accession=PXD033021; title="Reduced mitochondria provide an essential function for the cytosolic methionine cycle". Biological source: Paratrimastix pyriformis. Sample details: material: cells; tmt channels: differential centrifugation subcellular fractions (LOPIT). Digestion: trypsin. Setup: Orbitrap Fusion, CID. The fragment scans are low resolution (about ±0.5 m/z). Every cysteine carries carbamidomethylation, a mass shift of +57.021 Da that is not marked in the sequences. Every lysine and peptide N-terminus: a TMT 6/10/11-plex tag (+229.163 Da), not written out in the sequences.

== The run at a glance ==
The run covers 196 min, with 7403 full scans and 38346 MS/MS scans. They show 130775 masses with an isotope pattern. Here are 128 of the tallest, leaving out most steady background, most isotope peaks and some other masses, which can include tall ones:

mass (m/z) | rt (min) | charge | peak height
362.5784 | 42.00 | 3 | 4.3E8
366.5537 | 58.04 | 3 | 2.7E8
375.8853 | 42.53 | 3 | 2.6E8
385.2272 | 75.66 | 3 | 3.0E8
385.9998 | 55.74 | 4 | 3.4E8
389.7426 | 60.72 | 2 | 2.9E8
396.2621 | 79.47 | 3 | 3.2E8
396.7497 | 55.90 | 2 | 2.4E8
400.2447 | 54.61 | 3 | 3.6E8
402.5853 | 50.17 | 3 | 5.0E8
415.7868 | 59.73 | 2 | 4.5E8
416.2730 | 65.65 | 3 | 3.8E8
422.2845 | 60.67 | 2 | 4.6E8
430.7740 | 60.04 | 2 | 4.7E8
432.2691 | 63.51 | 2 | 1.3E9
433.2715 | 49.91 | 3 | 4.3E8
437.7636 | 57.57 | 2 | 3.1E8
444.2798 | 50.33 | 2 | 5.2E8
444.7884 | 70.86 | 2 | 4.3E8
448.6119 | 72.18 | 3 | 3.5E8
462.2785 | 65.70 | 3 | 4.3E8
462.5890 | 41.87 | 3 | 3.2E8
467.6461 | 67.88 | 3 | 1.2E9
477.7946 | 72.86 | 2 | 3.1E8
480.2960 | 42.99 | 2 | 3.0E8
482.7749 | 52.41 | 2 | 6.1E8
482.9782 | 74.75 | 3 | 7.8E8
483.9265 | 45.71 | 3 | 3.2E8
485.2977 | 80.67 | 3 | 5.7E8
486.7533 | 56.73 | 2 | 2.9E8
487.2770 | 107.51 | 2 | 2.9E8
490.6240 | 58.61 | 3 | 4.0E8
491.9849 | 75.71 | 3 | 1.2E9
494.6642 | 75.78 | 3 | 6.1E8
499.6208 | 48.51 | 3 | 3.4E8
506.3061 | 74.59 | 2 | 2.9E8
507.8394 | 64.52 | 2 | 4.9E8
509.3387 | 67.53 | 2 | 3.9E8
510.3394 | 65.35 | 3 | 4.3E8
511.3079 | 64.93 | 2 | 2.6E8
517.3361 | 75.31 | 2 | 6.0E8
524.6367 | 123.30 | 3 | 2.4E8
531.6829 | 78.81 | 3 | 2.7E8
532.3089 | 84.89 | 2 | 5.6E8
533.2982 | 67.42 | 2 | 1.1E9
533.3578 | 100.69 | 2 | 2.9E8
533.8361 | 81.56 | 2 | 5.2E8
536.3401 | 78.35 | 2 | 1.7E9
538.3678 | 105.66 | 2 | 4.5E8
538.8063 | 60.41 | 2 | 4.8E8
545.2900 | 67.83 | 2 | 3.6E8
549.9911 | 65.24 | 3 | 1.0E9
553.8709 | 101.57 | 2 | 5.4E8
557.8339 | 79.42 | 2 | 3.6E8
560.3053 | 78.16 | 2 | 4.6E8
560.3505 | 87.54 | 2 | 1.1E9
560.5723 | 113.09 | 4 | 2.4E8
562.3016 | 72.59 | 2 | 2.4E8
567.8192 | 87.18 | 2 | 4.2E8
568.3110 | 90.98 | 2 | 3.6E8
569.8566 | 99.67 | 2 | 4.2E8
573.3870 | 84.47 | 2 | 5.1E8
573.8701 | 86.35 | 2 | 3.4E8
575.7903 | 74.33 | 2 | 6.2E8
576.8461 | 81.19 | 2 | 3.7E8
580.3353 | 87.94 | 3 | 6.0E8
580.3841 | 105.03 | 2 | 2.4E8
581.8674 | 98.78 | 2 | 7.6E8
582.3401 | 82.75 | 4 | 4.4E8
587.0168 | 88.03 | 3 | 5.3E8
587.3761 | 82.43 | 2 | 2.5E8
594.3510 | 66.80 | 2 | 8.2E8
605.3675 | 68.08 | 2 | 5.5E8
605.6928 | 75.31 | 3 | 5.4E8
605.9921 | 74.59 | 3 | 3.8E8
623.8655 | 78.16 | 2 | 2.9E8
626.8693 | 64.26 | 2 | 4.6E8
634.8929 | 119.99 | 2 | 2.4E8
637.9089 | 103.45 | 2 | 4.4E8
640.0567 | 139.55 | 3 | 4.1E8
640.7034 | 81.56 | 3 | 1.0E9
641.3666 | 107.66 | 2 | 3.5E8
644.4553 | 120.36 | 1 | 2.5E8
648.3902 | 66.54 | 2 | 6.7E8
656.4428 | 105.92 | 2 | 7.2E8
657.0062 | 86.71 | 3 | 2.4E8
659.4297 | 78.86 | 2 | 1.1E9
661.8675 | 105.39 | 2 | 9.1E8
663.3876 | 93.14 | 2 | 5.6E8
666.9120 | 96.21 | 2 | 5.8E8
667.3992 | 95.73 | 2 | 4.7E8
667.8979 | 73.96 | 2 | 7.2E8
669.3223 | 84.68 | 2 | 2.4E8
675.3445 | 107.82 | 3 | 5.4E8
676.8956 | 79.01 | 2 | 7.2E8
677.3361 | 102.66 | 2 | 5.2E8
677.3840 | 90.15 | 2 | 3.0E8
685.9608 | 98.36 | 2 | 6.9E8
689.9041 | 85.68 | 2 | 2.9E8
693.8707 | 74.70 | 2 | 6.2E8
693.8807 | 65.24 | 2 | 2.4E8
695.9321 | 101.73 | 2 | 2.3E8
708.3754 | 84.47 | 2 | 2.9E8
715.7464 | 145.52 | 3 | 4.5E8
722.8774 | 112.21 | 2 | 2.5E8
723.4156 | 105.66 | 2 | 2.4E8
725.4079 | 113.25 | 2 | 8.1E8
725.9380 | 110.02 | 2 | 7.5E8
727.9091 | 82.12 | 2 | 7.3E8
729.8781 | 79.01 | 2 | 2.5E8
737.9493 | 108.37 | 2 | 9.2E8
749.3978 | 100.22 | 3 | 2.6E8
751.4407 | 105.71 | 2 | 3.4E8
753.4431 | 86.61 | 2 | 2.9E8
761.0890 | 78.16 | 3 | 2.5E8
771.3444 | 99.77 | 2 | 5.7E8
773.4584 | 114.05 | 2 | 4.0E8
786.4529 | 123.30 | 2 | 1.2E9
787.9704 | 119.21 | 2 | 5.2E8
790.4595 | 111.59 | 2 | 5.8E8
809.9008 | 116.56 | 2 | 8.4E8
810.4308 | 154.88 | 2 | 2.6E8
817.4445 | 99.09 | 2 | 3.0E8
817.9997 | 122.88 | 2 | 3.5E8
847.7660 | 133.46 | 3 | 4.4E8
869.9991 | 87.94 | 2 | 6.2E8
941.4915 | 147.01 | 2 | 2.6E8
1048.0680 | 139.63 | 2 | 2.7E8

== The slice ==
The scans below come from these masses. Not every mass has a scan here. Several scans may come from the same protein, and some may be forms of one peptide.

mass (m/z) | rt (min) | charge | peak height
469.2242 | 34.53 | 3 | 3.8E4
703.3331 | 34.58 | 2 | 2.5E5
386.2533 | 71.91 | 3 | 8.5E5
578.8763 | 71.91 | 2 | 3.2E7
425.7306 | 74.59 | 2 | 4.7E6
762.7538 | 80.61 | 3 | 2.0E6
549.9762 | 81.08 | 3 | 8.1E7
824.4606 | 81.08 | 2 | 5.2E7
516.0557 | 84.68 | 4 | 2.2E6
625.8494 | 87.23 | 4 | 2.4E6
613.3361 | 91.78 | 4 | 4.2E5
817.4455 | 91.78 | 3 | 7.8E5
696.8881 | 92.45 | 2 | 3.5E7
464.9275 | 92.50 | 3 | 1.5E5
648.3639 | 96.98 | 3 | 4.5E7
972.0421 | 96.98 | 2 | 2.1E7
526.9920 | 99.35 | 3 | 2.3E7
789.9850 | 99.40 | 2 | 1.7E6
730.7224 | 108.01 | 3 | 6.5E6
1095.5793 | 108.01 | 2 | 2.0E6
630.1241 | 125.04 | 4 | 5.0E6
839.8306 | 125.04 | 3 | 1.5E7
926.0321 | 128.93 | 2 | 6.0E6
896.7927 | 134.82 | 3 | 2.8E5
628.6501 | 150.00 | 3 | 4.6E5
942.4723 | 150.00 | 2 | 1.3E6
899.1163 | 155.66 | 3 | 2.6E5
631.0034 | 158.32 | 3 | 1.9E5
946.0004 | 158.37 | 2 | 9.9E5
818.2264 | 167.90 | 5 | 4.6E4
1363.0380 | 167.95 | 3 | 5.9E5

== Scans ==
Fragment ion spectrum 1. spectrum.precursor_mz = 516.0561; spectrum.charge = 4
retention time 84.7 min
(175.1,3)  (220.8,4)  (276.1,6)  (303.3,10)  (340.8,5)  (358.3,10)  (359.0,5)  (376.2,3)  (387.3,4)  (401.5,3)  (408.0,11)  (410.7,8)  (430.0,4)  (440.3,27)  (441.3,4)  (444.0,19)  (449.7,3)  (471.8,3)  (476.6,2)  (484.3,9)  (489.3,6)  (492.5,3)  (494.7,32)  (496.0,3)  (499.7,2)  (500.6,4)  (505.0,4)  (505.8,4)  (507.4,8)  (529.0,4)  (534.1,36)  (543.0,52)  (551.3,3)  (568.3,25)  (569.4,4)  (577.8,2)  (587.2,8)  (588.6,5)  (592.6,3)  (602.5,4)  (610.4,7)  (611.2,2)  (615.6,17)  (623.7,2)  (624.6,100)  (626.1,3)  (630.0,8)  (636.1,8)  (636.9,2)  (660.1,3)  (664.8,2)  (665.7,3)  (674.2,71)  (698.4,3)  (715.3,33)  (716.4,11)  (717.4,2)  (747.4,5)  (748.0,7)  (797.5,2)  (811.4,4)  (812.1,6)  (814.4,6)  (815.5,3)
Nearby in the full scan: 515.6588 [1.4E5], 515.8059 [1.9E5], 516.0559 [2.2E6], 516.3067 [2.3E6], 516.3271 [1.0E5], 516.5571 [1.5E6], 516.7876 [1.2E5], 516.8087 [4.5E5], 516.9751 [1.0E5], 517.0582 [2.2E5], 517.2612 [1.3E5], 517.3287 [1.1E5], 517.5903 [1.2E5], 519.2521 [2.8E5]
Putative peptide: KVSLPTYVFQHQR, confident, 99%
Source protein: Narbonolide/10-deoxymethynolide synthase PikA1 (PAPYR_8948, A0ABQ8U9J5)
Identified fragments: 624.6 is b7^2; 674.2 is b8^2; 543.0 is b6^2; 534.1 is b6-18^2; 715.3 is y5; 440.3 is y3; 568.3 is y4; 444.0 is b4^2; 615.6 is b7-18^2; 716.4 is y5 13C; 408.0 is y6^2; 358.3 is y5^2; 303.3 is y2; 630.0 is b12^3; 814.4 is y6; 569.4 is y4 13C; 441.3 is y3 13C; 175.1 is y1; 815.5 is y6 13C

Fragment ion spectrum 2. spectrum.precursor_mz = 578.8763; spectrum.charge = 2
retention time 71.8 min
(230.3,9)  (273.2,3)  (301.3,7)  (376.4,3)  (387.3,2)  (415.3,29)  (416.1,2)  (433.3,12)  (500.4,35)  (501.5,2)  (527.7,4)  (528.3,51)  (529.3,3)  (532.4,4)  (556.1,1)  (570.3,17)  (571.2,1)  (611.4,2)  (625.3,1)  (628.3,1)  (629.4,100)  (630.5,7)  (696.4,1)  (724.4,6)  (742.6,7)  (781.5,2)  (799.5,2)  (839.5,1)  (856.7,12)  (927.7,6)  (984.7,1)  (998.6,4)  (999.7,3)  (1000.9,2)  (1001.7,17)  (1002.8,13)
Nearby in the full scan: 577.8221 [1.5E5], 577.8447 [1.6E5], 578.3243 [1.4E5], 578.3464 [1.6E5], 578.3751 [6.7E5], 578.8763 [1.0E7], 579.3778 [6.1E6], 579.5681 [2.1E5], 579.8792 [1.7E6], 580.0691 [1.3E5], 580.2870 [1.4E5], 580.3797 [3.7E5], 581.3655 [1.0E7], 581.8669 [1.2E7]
Putative peptide: ANIPVGK, confident, 99%
Source protein: Narbonolide/10-deoxymethynolide synthase PikA1 (PAPYR_8948, A0ABQ8U9J5)
Identified fragments: 629.4 is y4; 528.3 is b3; 500.4 is a3; 415.3 is b2; 570.3 is p-18^2; 433.3 is y2; 856.7 is y6; 742.6 is y5; 301.3 is b1; 630.5 is y4 13C; 724.4 is b5; 532.4 is y3; 529.3 is b3 13C; 273.2 is a1; 376.4 is y1; 416.1 is b2 13C; 387.3 is a2; 781.5 is b6

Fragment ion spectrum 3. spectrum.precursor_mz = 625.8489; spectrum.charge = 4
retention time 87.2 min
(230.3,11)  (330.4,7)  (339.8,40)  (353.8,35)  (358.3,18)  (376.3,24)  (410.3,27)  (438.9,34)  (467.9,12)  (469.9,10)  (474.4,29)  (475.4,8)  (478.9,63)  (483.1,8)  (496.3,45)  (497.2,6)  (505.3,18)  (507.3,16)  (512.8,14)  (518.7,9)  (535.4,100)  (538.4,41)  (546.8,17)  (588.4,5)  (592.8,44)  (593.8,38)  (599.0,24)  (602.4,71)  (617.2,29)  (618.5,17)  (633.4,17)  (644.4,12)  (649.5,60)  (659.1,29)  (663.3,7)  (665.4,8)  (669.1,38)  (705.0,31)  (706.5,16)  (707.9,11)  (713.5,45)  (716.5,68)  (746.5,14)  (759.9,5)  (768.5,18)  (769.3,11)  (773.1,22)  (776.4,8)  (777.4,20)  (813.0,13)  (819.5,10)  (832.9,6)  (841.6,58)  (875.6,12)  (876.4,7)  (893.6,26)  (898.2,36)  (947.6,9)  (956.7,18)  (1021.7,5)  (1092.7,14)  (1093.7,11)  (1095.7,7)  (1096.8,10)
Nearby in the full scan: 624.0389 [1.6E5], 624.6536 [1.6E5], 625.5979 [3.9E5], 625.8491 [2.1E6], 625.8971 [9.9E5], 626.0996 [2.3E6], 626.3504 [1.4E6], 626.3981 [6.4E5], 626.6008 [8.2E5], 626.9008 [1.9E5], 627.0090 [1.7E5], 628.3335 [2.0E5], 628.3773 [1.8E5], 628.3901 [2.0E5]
Putative peptide: EHPLLGAQQLDIPSQHMK, confident, 99%
Source protein: Narbonolide/10-deoxymethynolide synthase PikA1 (PAPYR_8948, A0ABQ8U9J5)
Identified fragments: 535.4 is y7^2; 602.4 is b9^2; 716.5 is b11^2; 478.9 is y6^2; 649.5 is y9^2; 841.6 is y13^2; 496.3 is b2; 713.5 is y10^2; 592.8 is y8^2; 538.4 is b8^2; 669.1 is y16^3; 898.2 is y14^2; 353.8 is b4^2; 438.9 is b6^2; 659.1 is b10^2; 474.4 is b7^2; 410.3 is b5^2; 376.3 is y1; 773.1 is b12^2; 777.4 is y11^2; 956.7 is y6; 358.3 is y1-18; 706.5 is b4; 507.3 is y2; 644.4 is y3; 819.5 is b5; 947.6 is b7; 497.2 is b2 13C

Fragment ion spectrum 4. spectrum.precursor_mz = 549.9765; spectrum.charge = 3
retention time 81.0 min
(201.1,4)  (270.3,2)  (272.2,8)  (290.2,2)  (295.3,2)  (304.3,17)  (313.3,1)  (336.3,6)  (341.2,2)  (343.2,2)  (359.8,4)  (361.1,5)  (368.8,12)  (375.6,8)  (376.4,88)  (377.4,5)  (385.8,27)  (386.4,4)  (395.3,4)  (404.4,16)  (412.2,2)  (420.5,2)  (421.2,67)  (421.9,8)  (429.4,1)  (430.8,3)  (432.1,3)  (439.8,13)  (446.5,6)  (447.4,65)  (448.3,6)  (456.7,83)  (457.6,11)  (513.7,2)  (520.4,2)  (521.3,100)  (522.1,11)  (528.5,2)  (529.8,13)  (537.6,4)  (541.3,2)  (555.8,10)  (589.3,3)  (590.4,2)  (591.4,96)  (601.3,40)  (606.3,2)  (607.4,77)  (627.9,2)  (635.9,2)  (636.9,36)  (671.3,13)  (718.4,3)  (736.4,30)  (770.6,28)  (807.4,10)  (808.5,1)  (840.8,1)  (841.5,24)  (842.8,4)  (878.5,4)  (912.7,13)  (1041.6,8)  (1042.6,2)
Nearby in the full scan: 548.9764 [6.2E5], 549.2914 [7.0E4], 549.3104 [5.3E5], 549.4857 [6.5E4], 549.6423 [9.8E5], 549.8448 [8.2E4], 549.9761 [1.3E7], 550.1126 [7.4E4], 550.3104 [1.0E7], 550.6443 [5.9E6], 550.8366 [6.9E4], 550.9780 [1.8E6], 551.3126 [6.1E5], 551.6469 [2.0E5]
Putative peptide: AAVEAVAAECAK, confident, 99%
Source protein: Narbonolide/10-deoxymethynolide synthase PikA1 (PAPYR_8948, A0ABQ8U9J5)
Identified fragments: 521.3 is b9^2; 376.4 is y1; 456.7 is b8^2; 607.4 is y3; 421.2 is b7^2; 447.4 is y2; 601.3 is b10^2; 636.9 is b11^2; 736.4 is y4; 770.6 is b6; 385.8 is b6^2; 841.5 is b7; 304.3 is y3^2; 404.4 is y5^2; 439.8 is y6^2; 671.3 is b5; 912.7 is b8; 368.8 is y4^2; 807.4 is y5; 1041.6 is b9; 448.3 is y2 13C; 377.4 is y1 13C; 878.5 is y6; 430.8 is y6-18^2; 718.4 is y4-18; 1042.6 is b9 13C; 808.5 is y5 13C

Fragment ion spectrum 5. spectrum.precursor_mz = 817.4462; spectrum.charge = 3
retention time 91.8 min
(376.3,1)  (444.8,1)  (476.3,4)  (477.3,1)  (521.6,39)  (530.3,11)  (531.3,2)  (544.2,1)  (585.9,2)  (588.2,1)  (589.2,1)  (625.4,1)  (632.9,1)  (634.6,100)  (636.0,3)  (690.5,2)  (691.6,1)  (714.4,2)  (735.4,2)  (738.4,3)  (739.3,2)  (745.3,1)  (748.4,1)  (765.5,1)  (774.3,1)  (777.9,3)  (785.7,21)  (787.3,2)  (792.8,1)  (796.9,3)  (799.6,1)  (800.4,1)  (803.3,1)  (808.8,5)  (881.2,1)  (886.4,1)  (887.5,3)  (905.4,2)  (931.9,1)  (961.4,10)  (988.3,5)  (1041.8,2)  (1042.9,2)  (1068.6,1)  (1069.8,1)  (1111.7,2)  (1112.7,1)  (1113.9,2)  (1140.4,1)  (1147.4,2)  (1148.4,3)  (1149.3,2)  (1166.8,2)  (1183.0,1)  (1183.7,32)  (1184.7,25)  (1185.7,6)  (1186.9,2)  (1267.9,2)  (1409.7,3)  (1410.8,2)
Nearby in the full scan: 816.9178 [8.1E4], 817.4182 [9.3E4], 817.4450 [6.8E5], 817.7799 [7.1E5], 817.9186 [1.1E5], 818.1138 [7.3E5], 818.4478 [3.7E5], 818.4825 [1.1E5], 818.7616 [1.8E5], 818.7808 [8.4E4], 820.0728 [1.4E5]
Putative peptide: MDLTTNYDPEPGKPGK, confident, 99%
Source protein: Narbonolide/10-deoxymethynolide synthase PikA1 (PAPYR_8948, A0ABQ8U9J5)
Identified fragments: 634.6 is y8^2; 521.6 is y6^2; 1183.7 is b8; 1184.7 is b8 13C; 530.3 is y3; 961.4 is b13^2; 988.3 is y14^2; 476.3 is b2; 1409.7 is b10; 1410.8 is b10 13C; 531.3 is y3 13C; 1041.8 is y6; 477.3 is b2 13C

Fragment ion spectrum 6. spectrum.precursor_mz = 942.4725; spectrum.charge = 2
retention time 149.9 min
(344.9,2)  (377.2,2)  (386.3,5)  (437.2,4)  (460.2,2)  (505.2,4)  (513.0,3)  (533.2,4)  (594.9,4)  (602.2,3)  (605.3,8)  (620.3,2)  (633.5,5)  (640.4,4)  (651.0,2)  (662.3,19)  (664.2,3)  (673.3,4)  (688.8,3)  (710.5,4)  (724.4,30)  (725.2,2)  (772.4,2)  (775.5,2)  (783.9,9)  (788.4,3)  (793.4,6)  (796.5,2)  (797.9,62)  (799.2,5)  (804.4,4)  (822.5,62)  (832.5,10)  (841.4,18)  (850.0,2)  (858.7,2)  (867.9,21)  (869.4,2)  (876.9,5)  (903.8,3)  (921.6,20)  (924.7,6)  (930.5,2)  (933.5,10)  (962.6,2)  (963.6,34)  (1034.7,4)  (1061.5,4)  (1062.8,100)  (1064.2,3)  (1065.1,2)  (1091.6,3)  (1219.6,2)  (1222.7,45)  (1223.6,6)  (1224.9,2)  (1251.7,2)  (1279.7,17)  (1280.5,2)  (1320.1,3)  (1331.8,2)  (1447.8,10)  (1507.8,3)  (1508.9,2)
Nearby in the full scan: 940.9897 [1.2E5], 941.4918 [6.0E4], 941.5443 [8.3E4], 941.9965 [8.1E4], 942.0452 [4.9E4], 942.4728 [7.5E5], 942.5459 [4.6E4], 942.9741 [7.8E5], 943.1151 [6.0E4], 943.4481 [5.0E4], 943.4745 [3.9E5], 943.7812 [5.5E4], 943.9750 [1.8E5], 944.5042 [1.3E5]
Putative peptide: FQQCGLVCGPAFSAL, confident, 99%
Source protein: Narbonolide/10-deoxymethynolide synthase PikA1 (PAPYR_8948, A0ABQ8U9J5)
Identified fragments: 1062.8 is b7; 822.5 is y8; 1222.7 is b8; 963.6 is b6; 921.6 is y9; 662.3 is y7; 1279.7 is b9; 832.5 is b5-18; 933.5 is p-18^2; 1447.8 is b11; 605.3 is y6; 1223.6 is b8 13C; 793.4 is b4; 633.5 is b3; 437.2 is y4; 804.4 is y8-18; 1091.6 is y11; 1507.8 is y14; 1280.5 is b9 13C; 1508.9 is y14 13C; 775.5 is b4-18

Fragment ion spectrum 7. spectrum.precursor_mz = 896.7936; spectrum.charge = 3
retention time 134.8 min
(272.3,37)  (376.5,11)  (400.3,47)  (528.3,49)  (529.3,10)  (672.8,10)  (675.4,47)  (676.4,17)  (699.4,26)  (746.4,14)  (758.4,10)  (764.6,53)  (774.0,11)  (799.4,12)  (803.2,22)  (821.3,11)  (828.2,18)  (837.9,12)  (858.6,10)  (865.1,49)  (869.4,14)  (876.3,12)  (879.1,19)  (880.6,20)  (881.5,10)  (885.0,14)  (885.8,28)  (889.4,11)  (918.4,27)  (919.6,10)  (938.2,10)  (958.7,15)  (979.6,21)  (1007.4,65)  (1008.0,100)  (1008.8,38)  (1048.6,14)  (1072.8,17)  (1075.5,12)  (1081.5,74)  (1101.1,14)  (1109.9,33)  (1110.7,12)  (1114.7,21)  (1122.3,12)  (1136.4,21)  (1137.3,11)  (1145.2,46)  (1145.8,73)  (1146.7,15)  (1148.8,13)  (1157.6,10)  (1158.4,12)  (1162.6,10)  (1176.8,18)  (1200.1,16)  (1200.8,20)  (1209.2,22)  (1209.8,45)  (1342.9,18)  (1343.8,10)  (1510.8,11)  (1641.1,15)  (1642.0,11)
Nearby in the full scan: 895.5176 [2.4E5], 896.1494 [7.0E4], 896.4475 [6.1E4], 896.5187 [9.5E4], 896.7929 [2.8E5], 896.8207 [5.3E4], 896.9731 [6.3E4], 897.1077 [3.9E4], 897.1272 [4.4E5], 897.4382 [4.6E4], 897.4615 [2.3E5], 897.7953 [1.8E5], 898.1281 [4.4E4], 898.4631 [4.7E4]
Putative peptide: GTGTSLGDPVEVNALCNVFGAQPR, confident, 99%
Source protein: Narbonolide/10-deoxymethynolide synthase PikA1 (PAPYR_8948, A0ABQ8U9J5)
Identified fragments: 1081.5 is b19^2; 1007.4 is b18^2; 764.6 is b14^2; 528.3 is y5; 400.3 is y3; 675.4 is y6; 1145.2 is b21^2; 272.3 is y2; 1109.9 is b20^2; 885.8 is y16^2; 918.4 is b8; 1209.2 is b22^2; 1114.7 is b10; 1342.9 is b12; 676.4 is y6 13C; 1641.1 is b15; 746.4 is b6; 1048.6 is y9; 837.9 is y15^2; 1642.0 is b15 13C; 821.3 is b15^2; 529.3 is y5 13C; 919.6 is b8 13C; 1343.8 is b12 13C

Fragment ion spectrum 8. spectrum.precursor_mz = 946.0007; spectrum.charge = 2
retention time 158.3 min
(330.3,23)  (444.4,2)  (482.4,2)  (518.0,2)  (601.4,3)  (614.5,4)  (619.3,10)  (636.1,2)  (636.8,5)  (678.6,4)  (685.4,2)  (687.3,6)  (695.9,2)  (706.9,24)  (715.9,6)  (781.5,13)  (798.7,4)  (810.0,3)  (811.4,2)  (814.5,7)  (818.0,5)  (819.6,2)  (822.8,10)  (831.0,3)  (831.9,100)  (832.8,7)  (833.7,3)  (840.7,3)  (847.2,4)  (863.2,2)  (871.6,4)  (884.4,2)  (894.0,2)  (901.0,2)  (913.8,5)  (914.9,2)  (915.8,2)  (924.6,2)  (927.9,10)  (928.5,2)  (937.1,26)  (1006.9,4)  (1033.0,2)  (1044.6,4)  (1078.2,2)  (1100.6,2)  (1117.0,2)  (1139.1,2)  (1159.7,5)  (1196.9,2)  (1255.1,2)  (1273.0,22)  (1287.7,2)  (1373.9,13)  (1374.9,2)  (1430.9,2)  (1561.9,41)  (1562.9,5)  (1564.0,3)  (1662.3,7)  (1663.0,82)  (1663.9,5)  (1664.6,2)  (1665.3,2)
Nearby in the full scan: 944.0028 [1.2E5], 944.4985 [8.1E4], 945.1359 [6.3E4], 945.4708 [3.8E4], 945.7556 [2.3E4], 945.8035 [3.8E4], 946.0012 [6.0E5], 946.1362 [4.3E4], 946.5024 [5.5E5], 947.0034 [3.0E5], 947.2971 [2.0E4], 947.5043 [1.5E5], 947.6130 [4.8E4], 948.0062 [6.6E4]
Putative peptide: TLGLAEETDITGMTPL, confident, 99%
Source protein: Narbonolide/10-deoxymethynolide synthase PikA1 (PAPYR_8948, A0ABQ8U9J5)
Identified fragments: 1663.0 is b14; 1561.9 is b13; 937.1 is p-18^2; 330.3 is y3; 1273.0 is b10; 1373.9 is b11; 619.3 is y6; 814.5 is b6; 1663.9 is b14 13C; 1562.9 is b13 13C; 1159.7 is b9; 1044.6 is b8; 614.5 is b4; 601.4 is y6-18; 1430.9 is b12; 915.8 is a7; 1374.9 is b11 13C

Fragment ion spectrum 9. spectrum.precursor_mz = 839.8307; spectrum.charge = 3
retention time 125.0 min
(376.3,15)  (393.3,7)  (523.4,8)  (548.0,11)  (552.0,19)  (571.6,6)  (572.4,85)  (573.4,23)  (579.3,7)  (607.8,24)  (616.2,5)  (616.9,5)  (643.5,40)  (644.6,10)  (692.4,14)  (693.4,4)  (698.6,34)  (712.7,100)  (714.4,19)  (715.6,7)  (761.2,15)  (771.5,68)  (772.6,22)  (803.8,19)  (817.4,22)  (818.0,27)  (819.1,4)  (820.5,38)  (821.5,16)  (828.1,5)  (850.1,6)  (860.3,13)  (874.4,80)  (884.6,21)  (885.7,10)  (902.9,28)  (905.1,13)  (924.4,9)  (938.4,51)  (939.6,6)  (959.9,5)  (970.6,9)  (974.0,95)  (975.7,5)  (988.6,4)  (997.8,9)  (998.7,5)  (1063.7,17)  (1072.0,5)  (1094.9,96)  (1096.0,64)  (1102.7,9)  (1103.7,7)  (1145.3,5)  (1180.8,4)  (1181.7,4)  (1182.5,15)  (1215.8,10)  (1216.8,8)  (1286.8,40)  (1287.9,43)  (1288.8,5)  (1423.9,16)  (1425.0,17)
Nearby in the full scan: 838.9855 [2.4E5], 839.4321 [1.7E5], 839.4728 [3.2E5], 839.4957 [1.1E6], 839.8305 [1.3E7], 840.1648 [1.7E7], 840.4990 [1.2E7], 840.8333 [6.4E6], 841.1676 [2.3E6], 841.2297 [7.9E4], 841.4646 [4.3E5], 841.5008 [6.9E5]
Putative peptide: YWIQPAGGLAHPLLGAAPVK, confident, 99%
Source protein: Narbonolide/10-deoxymethynolide synthase PikA1 (PAPYR_8948, A0ABQ8U9J5)
Identified fragments: 712.7 is b11^2; 1094.9 is y9; 974.0 is b17^2; 572.4 is y3; 874.4 is b14^2; 771.5 is y6; 1096.0 is y9 13C; 938.4 is b16^2; 643.5 is y4; 1286.8 is b10; 820.5 is b4; 902.9 is b15^2; 573.4 is y3 13C; 817.4 is b13^2; 772.6 is y6 13C; 884.6 is y7; 714.4 is y5; 552.0 is b8^2; 1425.0 is b11 13C; 821.5 is b4 13C; 1423.9 is b11; 376.3 is y1; 761.2 is b12^2; 692.4 is b3; 548.0 is y9^2; 1215.8 is b9; 644.6 is y4 13C; 885.7 is y7 13C; 1102.7 is b8; 970.6 is b6-18 or y18^2; 997.8 is y8; 523.4 is b7^2; 1216.8 is b9 13C; 579.3 is b2; 715.6 is y5 13C; 1103.7 is b8 13C; 393.3 is b1; 998.7 is y8 13C; 693.4 is b3 13C; 988.6 is b6

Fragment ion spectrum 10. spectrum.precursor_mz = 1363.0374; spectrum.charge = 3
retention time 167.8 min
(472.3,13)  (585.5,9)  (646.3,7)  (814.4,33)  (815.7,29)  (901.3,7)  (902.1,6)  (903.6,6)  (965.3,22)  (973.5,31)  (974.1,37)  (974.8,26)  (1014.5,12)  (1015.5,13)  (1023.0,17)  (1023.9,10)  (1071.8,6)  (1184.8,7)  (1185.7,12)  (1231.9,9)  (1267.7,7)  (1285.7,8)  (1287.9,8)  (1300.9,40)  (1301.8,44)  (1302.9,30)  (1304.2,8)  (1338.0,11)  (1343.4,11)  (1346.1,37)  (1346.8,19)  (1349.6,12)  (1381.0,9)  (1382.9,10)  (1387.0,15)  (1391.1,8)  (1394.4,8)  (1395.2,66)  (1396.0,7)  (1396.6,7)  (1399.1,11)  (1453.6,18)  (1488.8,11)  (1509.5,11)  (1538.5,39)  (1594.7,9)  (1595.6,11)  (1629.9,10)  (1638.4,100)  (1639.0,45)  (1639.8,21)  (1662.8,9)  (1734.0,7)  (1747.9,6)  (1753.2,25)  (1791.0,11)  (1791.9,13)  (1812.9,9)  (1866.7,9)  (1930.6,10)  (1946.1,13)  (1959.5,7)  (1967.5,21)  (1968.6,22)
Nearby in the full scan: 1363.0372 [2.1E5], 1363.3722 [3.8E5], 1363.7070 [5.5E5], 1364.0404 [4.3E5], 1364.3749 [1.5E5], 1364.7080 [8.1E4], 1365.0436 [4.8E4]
Putative peptide: NQLNDSLGLTLPASLLFDRPNYDALSTYVAEQYR, fairly confident, 90%
Source protein: Narbonolide/10-deoxymethynolide synthase PikA1 (PAPYR_8948, A0ABQ8U9J5)
Identified fragments: 1300.9 is y11; 814.4 is b5; 973.5 is y16^2; 472.3 is b2; 1946.1 is y16; 1014.5 is b7; 1866.7 is b32-18^2; 585.5 is b3; 1285.7 is b10; 1287.9 is y22-18^2; 1394.4 is b23^2; 1184.8 is b9; 901.3 is b6; 1267.7 is b10-18

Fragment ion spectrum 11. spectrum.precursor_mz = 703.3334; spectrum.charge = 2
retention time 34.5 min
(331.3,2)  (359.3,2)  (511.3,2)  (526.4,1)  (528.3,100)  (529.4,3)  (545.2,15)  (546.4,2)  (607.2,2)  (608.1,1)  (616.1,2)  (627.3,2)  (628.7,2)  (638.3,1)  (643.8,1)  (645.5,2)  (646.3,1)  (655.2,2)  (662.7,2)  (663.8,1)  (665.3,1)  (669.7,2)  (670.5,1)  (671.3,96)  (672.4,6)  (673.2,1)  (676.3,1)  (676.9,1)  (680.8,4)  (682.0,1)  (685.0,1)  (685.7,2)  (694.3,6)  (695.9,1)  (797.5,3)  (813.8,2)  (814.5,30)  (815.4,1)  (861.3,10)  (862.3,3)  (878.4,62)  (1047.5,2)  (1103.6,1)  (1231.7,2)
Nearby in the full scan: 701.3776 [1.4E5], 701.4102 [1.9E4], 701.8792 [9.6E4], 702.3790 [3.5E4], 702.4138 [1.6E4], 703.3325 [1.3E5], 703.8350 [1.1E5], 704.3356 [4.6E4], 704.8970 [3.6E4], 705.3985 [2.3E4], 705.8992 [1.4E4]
Putative peptide: EADAM[+15.9949]DPQQR, confident, 99%
Source protein: Narbonolide/10-deoxymethynolide synthase PikA1 (PAPYR_8948, A0ABQ8U9J5)
Identified fragments: 528.3 is y4; 878.4 is b6; 545.2 is b3; 861.3 is y7; 694.3 is p-18^2; 862.3 is y7 13C; 529.4 is y4 13C; 359.3 is b1; 546.4 is b3 13C

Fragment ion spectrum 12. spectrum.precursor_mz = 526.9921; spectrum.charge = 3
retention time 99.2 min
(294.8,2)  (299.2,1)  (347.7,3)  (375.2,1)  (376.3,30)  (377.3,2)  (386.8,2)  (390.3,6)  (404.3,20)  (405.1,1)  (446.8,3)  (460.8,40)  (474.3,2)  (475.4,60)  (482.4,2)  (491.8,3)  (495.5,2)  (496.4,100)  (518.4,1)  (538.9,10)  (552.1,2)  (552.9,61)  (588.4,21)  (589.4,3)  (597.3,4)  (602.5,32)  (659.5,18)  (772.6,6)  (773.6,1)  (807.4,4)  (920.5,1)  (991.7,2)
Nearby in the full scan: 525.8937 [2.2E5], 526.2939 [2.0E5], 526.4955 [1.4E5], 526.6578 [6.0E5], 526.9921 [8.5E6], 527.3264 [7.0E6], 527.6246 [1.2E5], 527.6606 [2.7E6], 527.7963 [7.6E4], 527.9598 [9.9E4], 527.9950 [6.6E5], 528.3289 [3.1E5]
Putative peptide: DHDPILAIVK, confident, 99%
Source protein: Narbonolide/10-deoxymethynolide synthase PikA1 (PAPYR_8948, A0ABQ8U9J5)
Identified fragments: 496.4 is b7^2; 552.9 is b8^2; 475.4 is y2; 460.8 is b6^2; 602.5 is b9^2; 376.3 is y1; 588.4 is y3; 404.3 is b5^2; 659.5 is y4; 772.6 is y5; 597.3 is b3; 807.4 is b5; 347.7 is b4^2; 589.4 is y3 13C; 491.8 is y7^2; 377.3 is y1 13C; 482.4 is b2; 991.7 is b7; 920.5 is b6; 773.6 is y5 13C

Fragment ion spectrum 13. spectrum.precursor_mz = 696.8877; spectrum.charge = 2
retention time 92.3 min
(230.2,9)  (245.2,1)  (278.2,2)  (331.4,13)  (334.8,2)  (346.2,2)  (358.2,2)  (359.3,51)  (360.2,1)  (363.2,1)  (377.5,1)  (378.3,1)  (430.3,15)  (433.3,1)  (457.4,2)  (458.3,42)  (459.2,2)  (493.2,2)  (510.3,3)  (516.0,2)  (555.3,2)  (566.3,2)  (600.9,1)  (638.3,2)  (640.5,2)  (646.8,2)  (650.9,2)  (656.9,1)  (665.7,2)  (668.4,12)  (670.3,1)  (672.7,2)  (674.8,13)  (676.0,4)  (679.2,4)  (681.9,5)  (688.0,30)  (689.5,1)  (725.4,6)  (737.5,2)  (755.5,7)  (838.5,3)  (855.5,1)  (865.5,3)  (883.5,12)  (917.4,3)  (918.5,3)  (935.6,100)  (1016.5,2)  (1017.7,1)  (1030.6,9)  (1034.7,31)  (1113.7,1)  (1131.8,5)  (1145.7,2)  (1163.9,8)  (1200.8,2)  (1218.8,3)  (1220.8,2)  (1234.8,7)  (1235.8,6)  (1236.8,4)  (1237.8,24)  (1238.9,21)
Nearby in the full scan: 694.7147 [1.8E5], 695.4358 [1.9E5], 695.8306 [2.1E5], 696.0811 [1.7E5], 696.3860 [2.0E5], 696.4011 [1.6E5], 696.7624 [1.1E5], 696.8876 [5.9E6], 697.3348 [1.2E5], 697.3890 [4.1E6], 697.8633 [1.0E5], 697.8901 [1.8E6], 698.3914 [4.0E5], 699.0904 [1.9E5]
Putative peptide: EVPLSQFTSR, confident, 99%
Source protein: Narbonolide/10-deoxymethynolide synthase PikA1 (PAPYR_8948, A0ABQ8U9J5)
Identified fragments: 935.6 is y8; 359.3 is b1; 458.3 is b2; 1034.7 is y9; 688.0 is p-18^2; 430.3 is a2; 331.4 is a1; 883.5 is b6; 668.4 is b4; 1030.6 is b7; 755.5 is b5; 725.4 is y6; 1131.8 is b8; 918.5 is y8-17; 1218.8 is b9; 510.3 is y4; 865.5 is b6-18; 838.5 is y7; 917.4 is y8-18; 459.2 is b2 13C; 640.5 is a4; 493.2 is y4-17; 1200.8 is b9-18; 638.3 is y5; 555.3 is b3; 346.2 is y3-17; 363.2 is y3; 360.2 is b1 13C; 1113.7 is b8-18

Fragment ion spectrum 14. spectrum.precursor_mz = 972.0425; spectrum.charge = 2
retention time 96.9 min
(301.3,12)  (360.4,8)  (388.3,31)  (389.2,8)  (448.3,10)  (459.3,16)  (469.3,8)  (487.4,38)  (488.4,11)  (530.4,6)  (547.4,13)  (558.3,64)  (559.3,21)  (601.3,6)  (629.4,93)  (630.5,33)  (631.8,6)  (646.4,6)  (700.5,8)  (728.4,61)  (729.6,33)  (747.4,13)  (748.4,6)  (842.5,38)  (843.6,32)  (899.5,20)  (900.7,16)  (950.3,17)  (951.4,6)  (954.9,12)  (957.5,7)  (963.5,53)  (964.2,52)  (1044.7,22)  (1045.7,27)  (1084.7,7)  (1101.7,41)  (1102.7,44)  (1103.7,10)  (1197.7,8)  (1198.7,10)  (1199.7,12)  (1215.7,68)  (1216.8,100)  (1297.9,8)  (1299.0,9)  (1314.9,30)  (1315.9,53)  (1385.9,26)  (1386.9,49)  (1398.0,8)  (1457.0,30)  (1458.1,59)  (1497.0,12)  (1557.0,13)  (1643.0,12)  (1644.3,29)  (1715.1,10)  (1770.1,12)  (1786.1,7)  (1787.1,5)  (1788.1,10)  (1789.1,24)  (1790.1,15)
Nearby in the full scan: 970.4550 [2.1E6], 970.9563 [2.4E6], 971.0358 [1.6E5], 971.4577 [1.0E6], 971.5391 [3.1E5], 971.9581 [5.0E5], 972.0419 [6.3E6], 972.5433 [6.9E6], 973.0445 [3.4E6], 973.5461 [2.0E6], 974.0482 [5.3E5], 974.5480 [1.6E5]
Putative peptide: ASVAAVNGPSLTVVSGER, confident, 99%
Source protein: Narbonolide/10-deoxymethynolide synthase PikA1 (PAPYR_8948, A0ABQ8U9J5)
Identified fragments: 629.4 is b5; 1215.7 is y12; 558.3 is b4; 728.4 is b6; 963.5 is p-18^2; 1101.7 is y11; 842.5 is b7; 487.4 is b3; 630.5 is b5 13C; 729.6 is b6 13C; 388.3 is b2; 1457.0 is y15; 1314.9 is y13; 1385.9 is y14; 1044.7 is y10; 559.3 is b4 13C; 899.5 is b8; 459.3 is a3; 747.4 is y7; 547.4 is y5; 1643.0 is y17; 301.3 is b1; 488.4 is b3 13C; 1198.7 is y12-17; 448.3 is y4; 389.2 is b2 13C; 469.3 is b3-18; 700.5 is a6; 1197.7 is y12-18; 1297.9 is b12; 360.4 is a2; 1084.7 is y11-17; 748.4 is y7 13C; 646.4 is y6; 601.3 is a5

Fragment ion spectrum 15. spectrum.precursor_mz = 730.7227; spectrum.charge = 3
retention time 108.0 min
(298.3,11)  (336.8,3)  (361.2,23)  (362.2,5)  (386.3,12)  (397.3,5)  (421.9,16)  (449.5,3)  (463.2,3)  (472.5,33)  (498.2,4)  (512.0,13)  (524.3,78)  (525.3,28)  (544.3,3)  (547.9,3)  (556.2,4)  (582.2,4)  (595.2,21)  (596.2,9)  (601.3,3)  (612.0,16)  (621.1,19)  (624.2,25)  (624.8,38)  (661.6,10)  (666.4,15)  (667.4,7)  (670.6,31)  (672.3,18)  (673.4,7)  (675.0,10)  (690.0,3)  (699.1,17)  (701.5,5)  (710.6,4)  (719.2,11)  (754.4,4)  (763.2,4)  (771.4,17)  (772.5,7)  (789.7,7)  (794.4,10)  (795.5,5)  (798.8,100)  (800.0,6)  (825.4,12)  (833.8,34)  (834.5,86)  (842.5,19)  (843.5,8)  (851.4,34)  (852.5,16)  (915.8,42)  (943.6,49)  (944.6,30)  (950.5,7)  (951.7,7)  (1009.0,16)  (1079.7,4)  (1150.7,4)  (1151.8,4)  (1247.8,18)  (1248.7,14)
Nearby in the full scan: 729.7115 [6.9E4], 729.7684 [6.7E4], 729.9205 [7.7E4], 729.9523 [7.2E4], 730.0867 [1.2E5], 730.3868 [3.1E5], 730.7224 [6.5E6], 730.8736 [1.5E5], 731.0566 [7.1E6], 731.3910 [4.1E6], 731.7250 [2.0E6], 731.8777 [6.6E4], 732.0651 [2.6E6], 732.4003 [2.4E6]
Putative peptide: NVTGAVATPAEVGQAAYWR, confident, 99%
Source protein: Narbonolide/10-deoxymethynolide synthase PikA1 (PAPYR_8948, A0ABQ8U9J5)
Identified fragments: 798.8 is b15^2; 524.3 is y3; 943.6 is b8; 915.8 is b17^2; 833.8 is b16^2; 851.4 is y7; 472.5 is b8^2; 670.6 is b12^2; 944.6 is b8 13C; 525.3 is y3 13C; 624.2 is y11^2; 361.2 is y2; 595.2 is y4; 621.1 is b11^2; 842.5 is b7; 1247.8 is y11; 672.3 is b5; 699.1 is b13^2; 771.4 is b6; 852.5 is y7 13C; 421.9 is b7^2; 612.0 is b11-18^2; 666.4 is y5; 1248.7 is y11 13C; 512.0 is b9-18^2; 386.3 is b6^2; 298.3 is y4^2; 794.4 is y6; 661.6 is b12-18^2; 675.0 is y12^2; 596.2 is y4 13C; 843.5 is b7 13C; 950.5 is y8; 789.7 is b15-18^2; 667.4 is y5 13C; 673.4 is b5 13C; 772.5 is b6 13C; 701.5 is y13-18^2; 362.2 is y2 13C; 1150.7 is y10; 1079.7 is y9; 763.2 is b14^2; 710.6 is y13^2; 1151.8 is y10 13C; 601.3 is b4; 690.0 is b13-18^2; 544.3 is b3

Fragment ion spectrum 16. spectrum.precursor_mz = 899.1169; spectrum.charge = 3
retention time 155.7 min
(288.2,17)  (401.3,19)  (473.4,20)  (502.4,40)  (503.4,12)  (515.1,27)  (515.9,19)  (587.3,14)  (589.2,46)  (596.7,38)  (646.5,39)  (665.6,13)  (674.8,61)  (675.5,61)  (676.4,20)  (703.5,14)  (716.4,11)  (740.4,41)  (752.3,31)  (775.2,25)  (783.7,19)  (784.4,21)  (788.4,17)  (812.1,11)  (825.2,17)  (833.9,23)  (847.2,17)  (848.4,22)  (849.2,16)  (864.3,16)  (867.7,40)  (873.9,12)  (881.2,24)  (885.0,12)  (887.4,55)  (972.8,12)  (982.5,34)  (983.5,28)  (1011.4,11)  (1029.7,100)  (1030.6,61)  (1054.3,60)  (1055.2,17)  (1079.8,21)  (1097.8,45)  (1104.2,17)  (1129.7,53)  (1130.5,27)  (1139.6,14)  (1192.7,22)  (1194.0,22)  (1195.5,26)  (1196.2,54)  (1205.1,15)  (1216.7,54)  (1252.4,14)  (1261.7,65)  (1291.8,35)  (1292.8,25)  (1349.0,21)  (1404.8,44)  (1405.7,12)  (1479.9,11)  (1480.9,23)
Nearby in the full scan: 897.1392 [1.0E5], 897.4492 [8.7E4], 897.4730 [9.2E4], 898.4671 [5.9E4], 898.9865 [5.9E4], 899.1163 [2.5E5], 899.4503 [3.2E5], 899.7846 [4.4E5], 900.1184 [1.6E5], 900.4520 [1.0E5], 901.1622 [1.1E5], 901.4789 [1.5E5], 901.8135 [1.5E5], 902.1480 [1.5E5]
Putative peptide: VMNTPTGVYVGMSFDDYSTLLR, confident, 99%
Source protein: Narbonolide/10-deoxymethynolide synthase PikA1 (PAPYR_8948, A0ABQ8U9J5)
Identified fragments: 1029.7 is b8; 675.5 is b4; 1030.6 is b8 13C; 1054.3 is b17^2; 1216.7 is y10; 1129.7 is y9; 1097.8 is b18^2; 1404.8 is y12; 740.4 is b12^2; 867.7 is y7; 502.4 is y4; 1291.8 is b10; 982.5 is y8; 752.3 is y13^2; 1130.5 is y9 13C; 1292.8 is b10 13C; 775.2 is b13-18^2; 833.9 is y14^2; 1192.7 is b9; 676.4 is b4 13C; 401.3 is y3; 288.2 is y2; 825.2 is y14-18^2; 1252.4 is b21-18^2; 665.6 is y11-18^2; 972.8 is b16^2; 1405.7 is y12 13C; 503.4 is y4 13C; 1011.4 is y18^2; 1479.9 is b12

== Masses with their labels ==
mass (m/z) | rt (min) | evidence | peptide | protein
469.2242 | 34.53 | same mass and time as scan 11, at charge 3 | EADAM[+15.9949]DPQQR | Narbonolide/10-deoxymethynolide synthase PikA1 (A0ABQ8U9J5)
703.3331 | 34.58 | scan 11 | EADAM[+15.9949]DPQQR | Narbonolide/10-deoxymethynolide synthase PikA1 (A0ABQ8U9J5)
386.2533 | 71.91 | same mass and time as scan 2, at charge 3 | ANIPVGK | Narbonolide/10-deoxymethynolide synthase PikA1 (A0ABQ8U9J5)
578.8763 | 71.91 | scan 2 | ANIPVGK | Narbonolide/10-deoxymethynolide synthase PikA1 (A0ABQ8U9J5)
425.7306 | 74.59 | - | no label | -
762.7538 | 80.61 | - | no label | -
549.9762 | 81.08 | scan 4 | AAVEAVAAECAK | Narbonolide/10-deoxymethynolide synthase PikA1 (A0ABQ8U9J5)
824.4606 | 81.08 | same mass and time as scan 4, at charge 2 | AAVEAVAAECAK | Narbonolide/10-deoxymethynolide synthase PikA1 (A0ABQ8U9J5)
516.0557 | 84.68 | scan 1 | KVSLPTYVFQHQR | Narbonolide/10-deoxymethynolide synthase PikA1 (A0ABQ8U9J5)
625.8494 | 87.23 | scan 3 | EHPLLGAQQLDIPSQHMK | Narbonolide/10-deoxymethynolide synthase PikA1 (A0ABQ8U9J5)
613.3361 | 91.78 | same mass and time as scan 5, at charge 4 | MDLTTNYDPEPGKPGK | Narbonolide/10-deoxymethynolide synthase PikA1 (A0ABQ8U9J5)
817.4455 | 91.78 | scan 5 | MDLTTNYDPEPGKPGK | Narbonolide/10-deoxymethynolide synthase PikA1 (A0ABQ8U9J5)
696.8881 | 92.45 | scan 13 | EVPLSQFTSR | Narbonolide/10-deoxymethynolide synthase PikA1 (A0ABQ8U9J5)
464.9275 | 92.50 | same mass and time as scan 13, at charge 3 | EVPLSQFTSR | Narbonolide/10-deoxymethynolide synthase PikA1 (A0ABQ8U9J5)
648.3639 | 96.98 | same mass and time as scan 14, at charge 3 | ASVAAVNGPSLTVVSGER | Narbonolide/10-deoxymethynolide synthase PikA1 (A0ABQ8U9J5)
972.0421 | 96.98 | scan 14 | ASVAAVNGPSLTVVSGER | Narbonolide/10-deoxymethynolide synthase PikA1 (A0ABQ8U9J5)
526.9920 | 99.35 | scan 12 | DHDPILAIVK | Narbonolide/10-deoxymethynolide synthase PikA1 (A0ABQ8U9J5)
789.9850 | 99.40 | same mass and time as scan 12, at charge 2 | DHDPILAIVK | Narbonolide/10-deoxymethynolide synthase PikA1 (A0ABQ8U9J5)
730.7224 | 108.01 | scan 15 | NVTGAVATPAEVGQAAYWR | Narbonolide/10-deoxymethynolide synthase PikA1 (A0ABQ8U9J5)
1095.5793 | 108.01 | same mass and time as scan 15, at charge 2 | NVTGAVATPAEVGQAAYWR | Narbonolide/10-deoxymethynolide synthase PikA1 (A0ABQ8U9J5)
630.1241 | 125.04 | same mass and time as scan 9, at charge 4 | YWIQPAGGLAHPLLGAAPVK | Narbonolide/10-deoxymethynolide synthase PikA1 (A0ABQ8U9J5)
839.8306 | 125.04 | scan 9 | YWIQPAGGLAHPLLGAAPVK | Narbonolide/10-deoxymethynolide synthase PikA1 (A0ABQ8U9J5)
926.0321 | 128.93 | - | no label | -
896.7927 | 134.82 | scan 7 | GTGTSLGDPVEVNALCNVFGAQPR | Narbonolide/10-deoxymethynolide synthase PikA1 (A0ABQ8U9J5)
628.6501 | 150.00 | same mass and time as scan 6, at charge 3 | FQQCGLVCGPAFSAL | Narbonolide/10-deoxymethynolide synthase PikA1 (A0ABQ8U9J5)
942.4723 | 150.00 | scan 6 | FQQCGLVCGPAFSAL | Narbonolide/10-deoxymethynolide synthase PikA1 (A0ABQ8U9J5)
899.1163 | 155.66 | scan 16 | VMNTPTGVYVGMSFDDYSTLLR | Narbonolide/10-deoxymethynolide synthase PikA1 (A0ABQ8U9J5)
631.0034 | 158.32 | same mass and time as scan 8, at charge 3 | TLGLAEETDITGMTPL | Narbonolide/10-deoxymethynolide synthase PikA1 (A0ABQ8U9J5)
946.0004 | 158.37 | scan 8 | TLGLAEETDITGMTPL | Narbonolide/10-deoxymethynolide synthase PikA1 (A0ABQ8U9J5)
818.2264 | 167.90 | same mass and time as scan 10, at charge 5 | NQLNDSLGLTLPASLLFDRPNYDALSTYVAEQYR | Narbonolide/10-deoxymethynolide synthase PikA1 (A0ABQ8U9J5)
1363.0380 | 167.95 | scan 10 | NQLNDSLGLTLPASLLFDRPNYDALSTYVAEQYR | Narbonolide/10-deoxymethynolide synthase PikA1 (A0ABQ8U9J5)

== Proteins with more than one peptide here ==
- Scans 1, 2, 3, 4, 5, 6, 7, 8, 9, 10, 11, 12, 13, 14, 15 and 16: 16 peptides of Narbonolide/10-deoxymethynolide synthase PikA1 (PAPYR_8948, A0ABQ8U9J5). These scans cover residues 8629-8658, 8706-8724, 8837-8854, 8977-9001, 9169-9184, 9199-9232, 9320-9335, 9361-9370, 9383-9411, 9533-9542, 9588-9611 and 10179-10211 of its 17079 residues.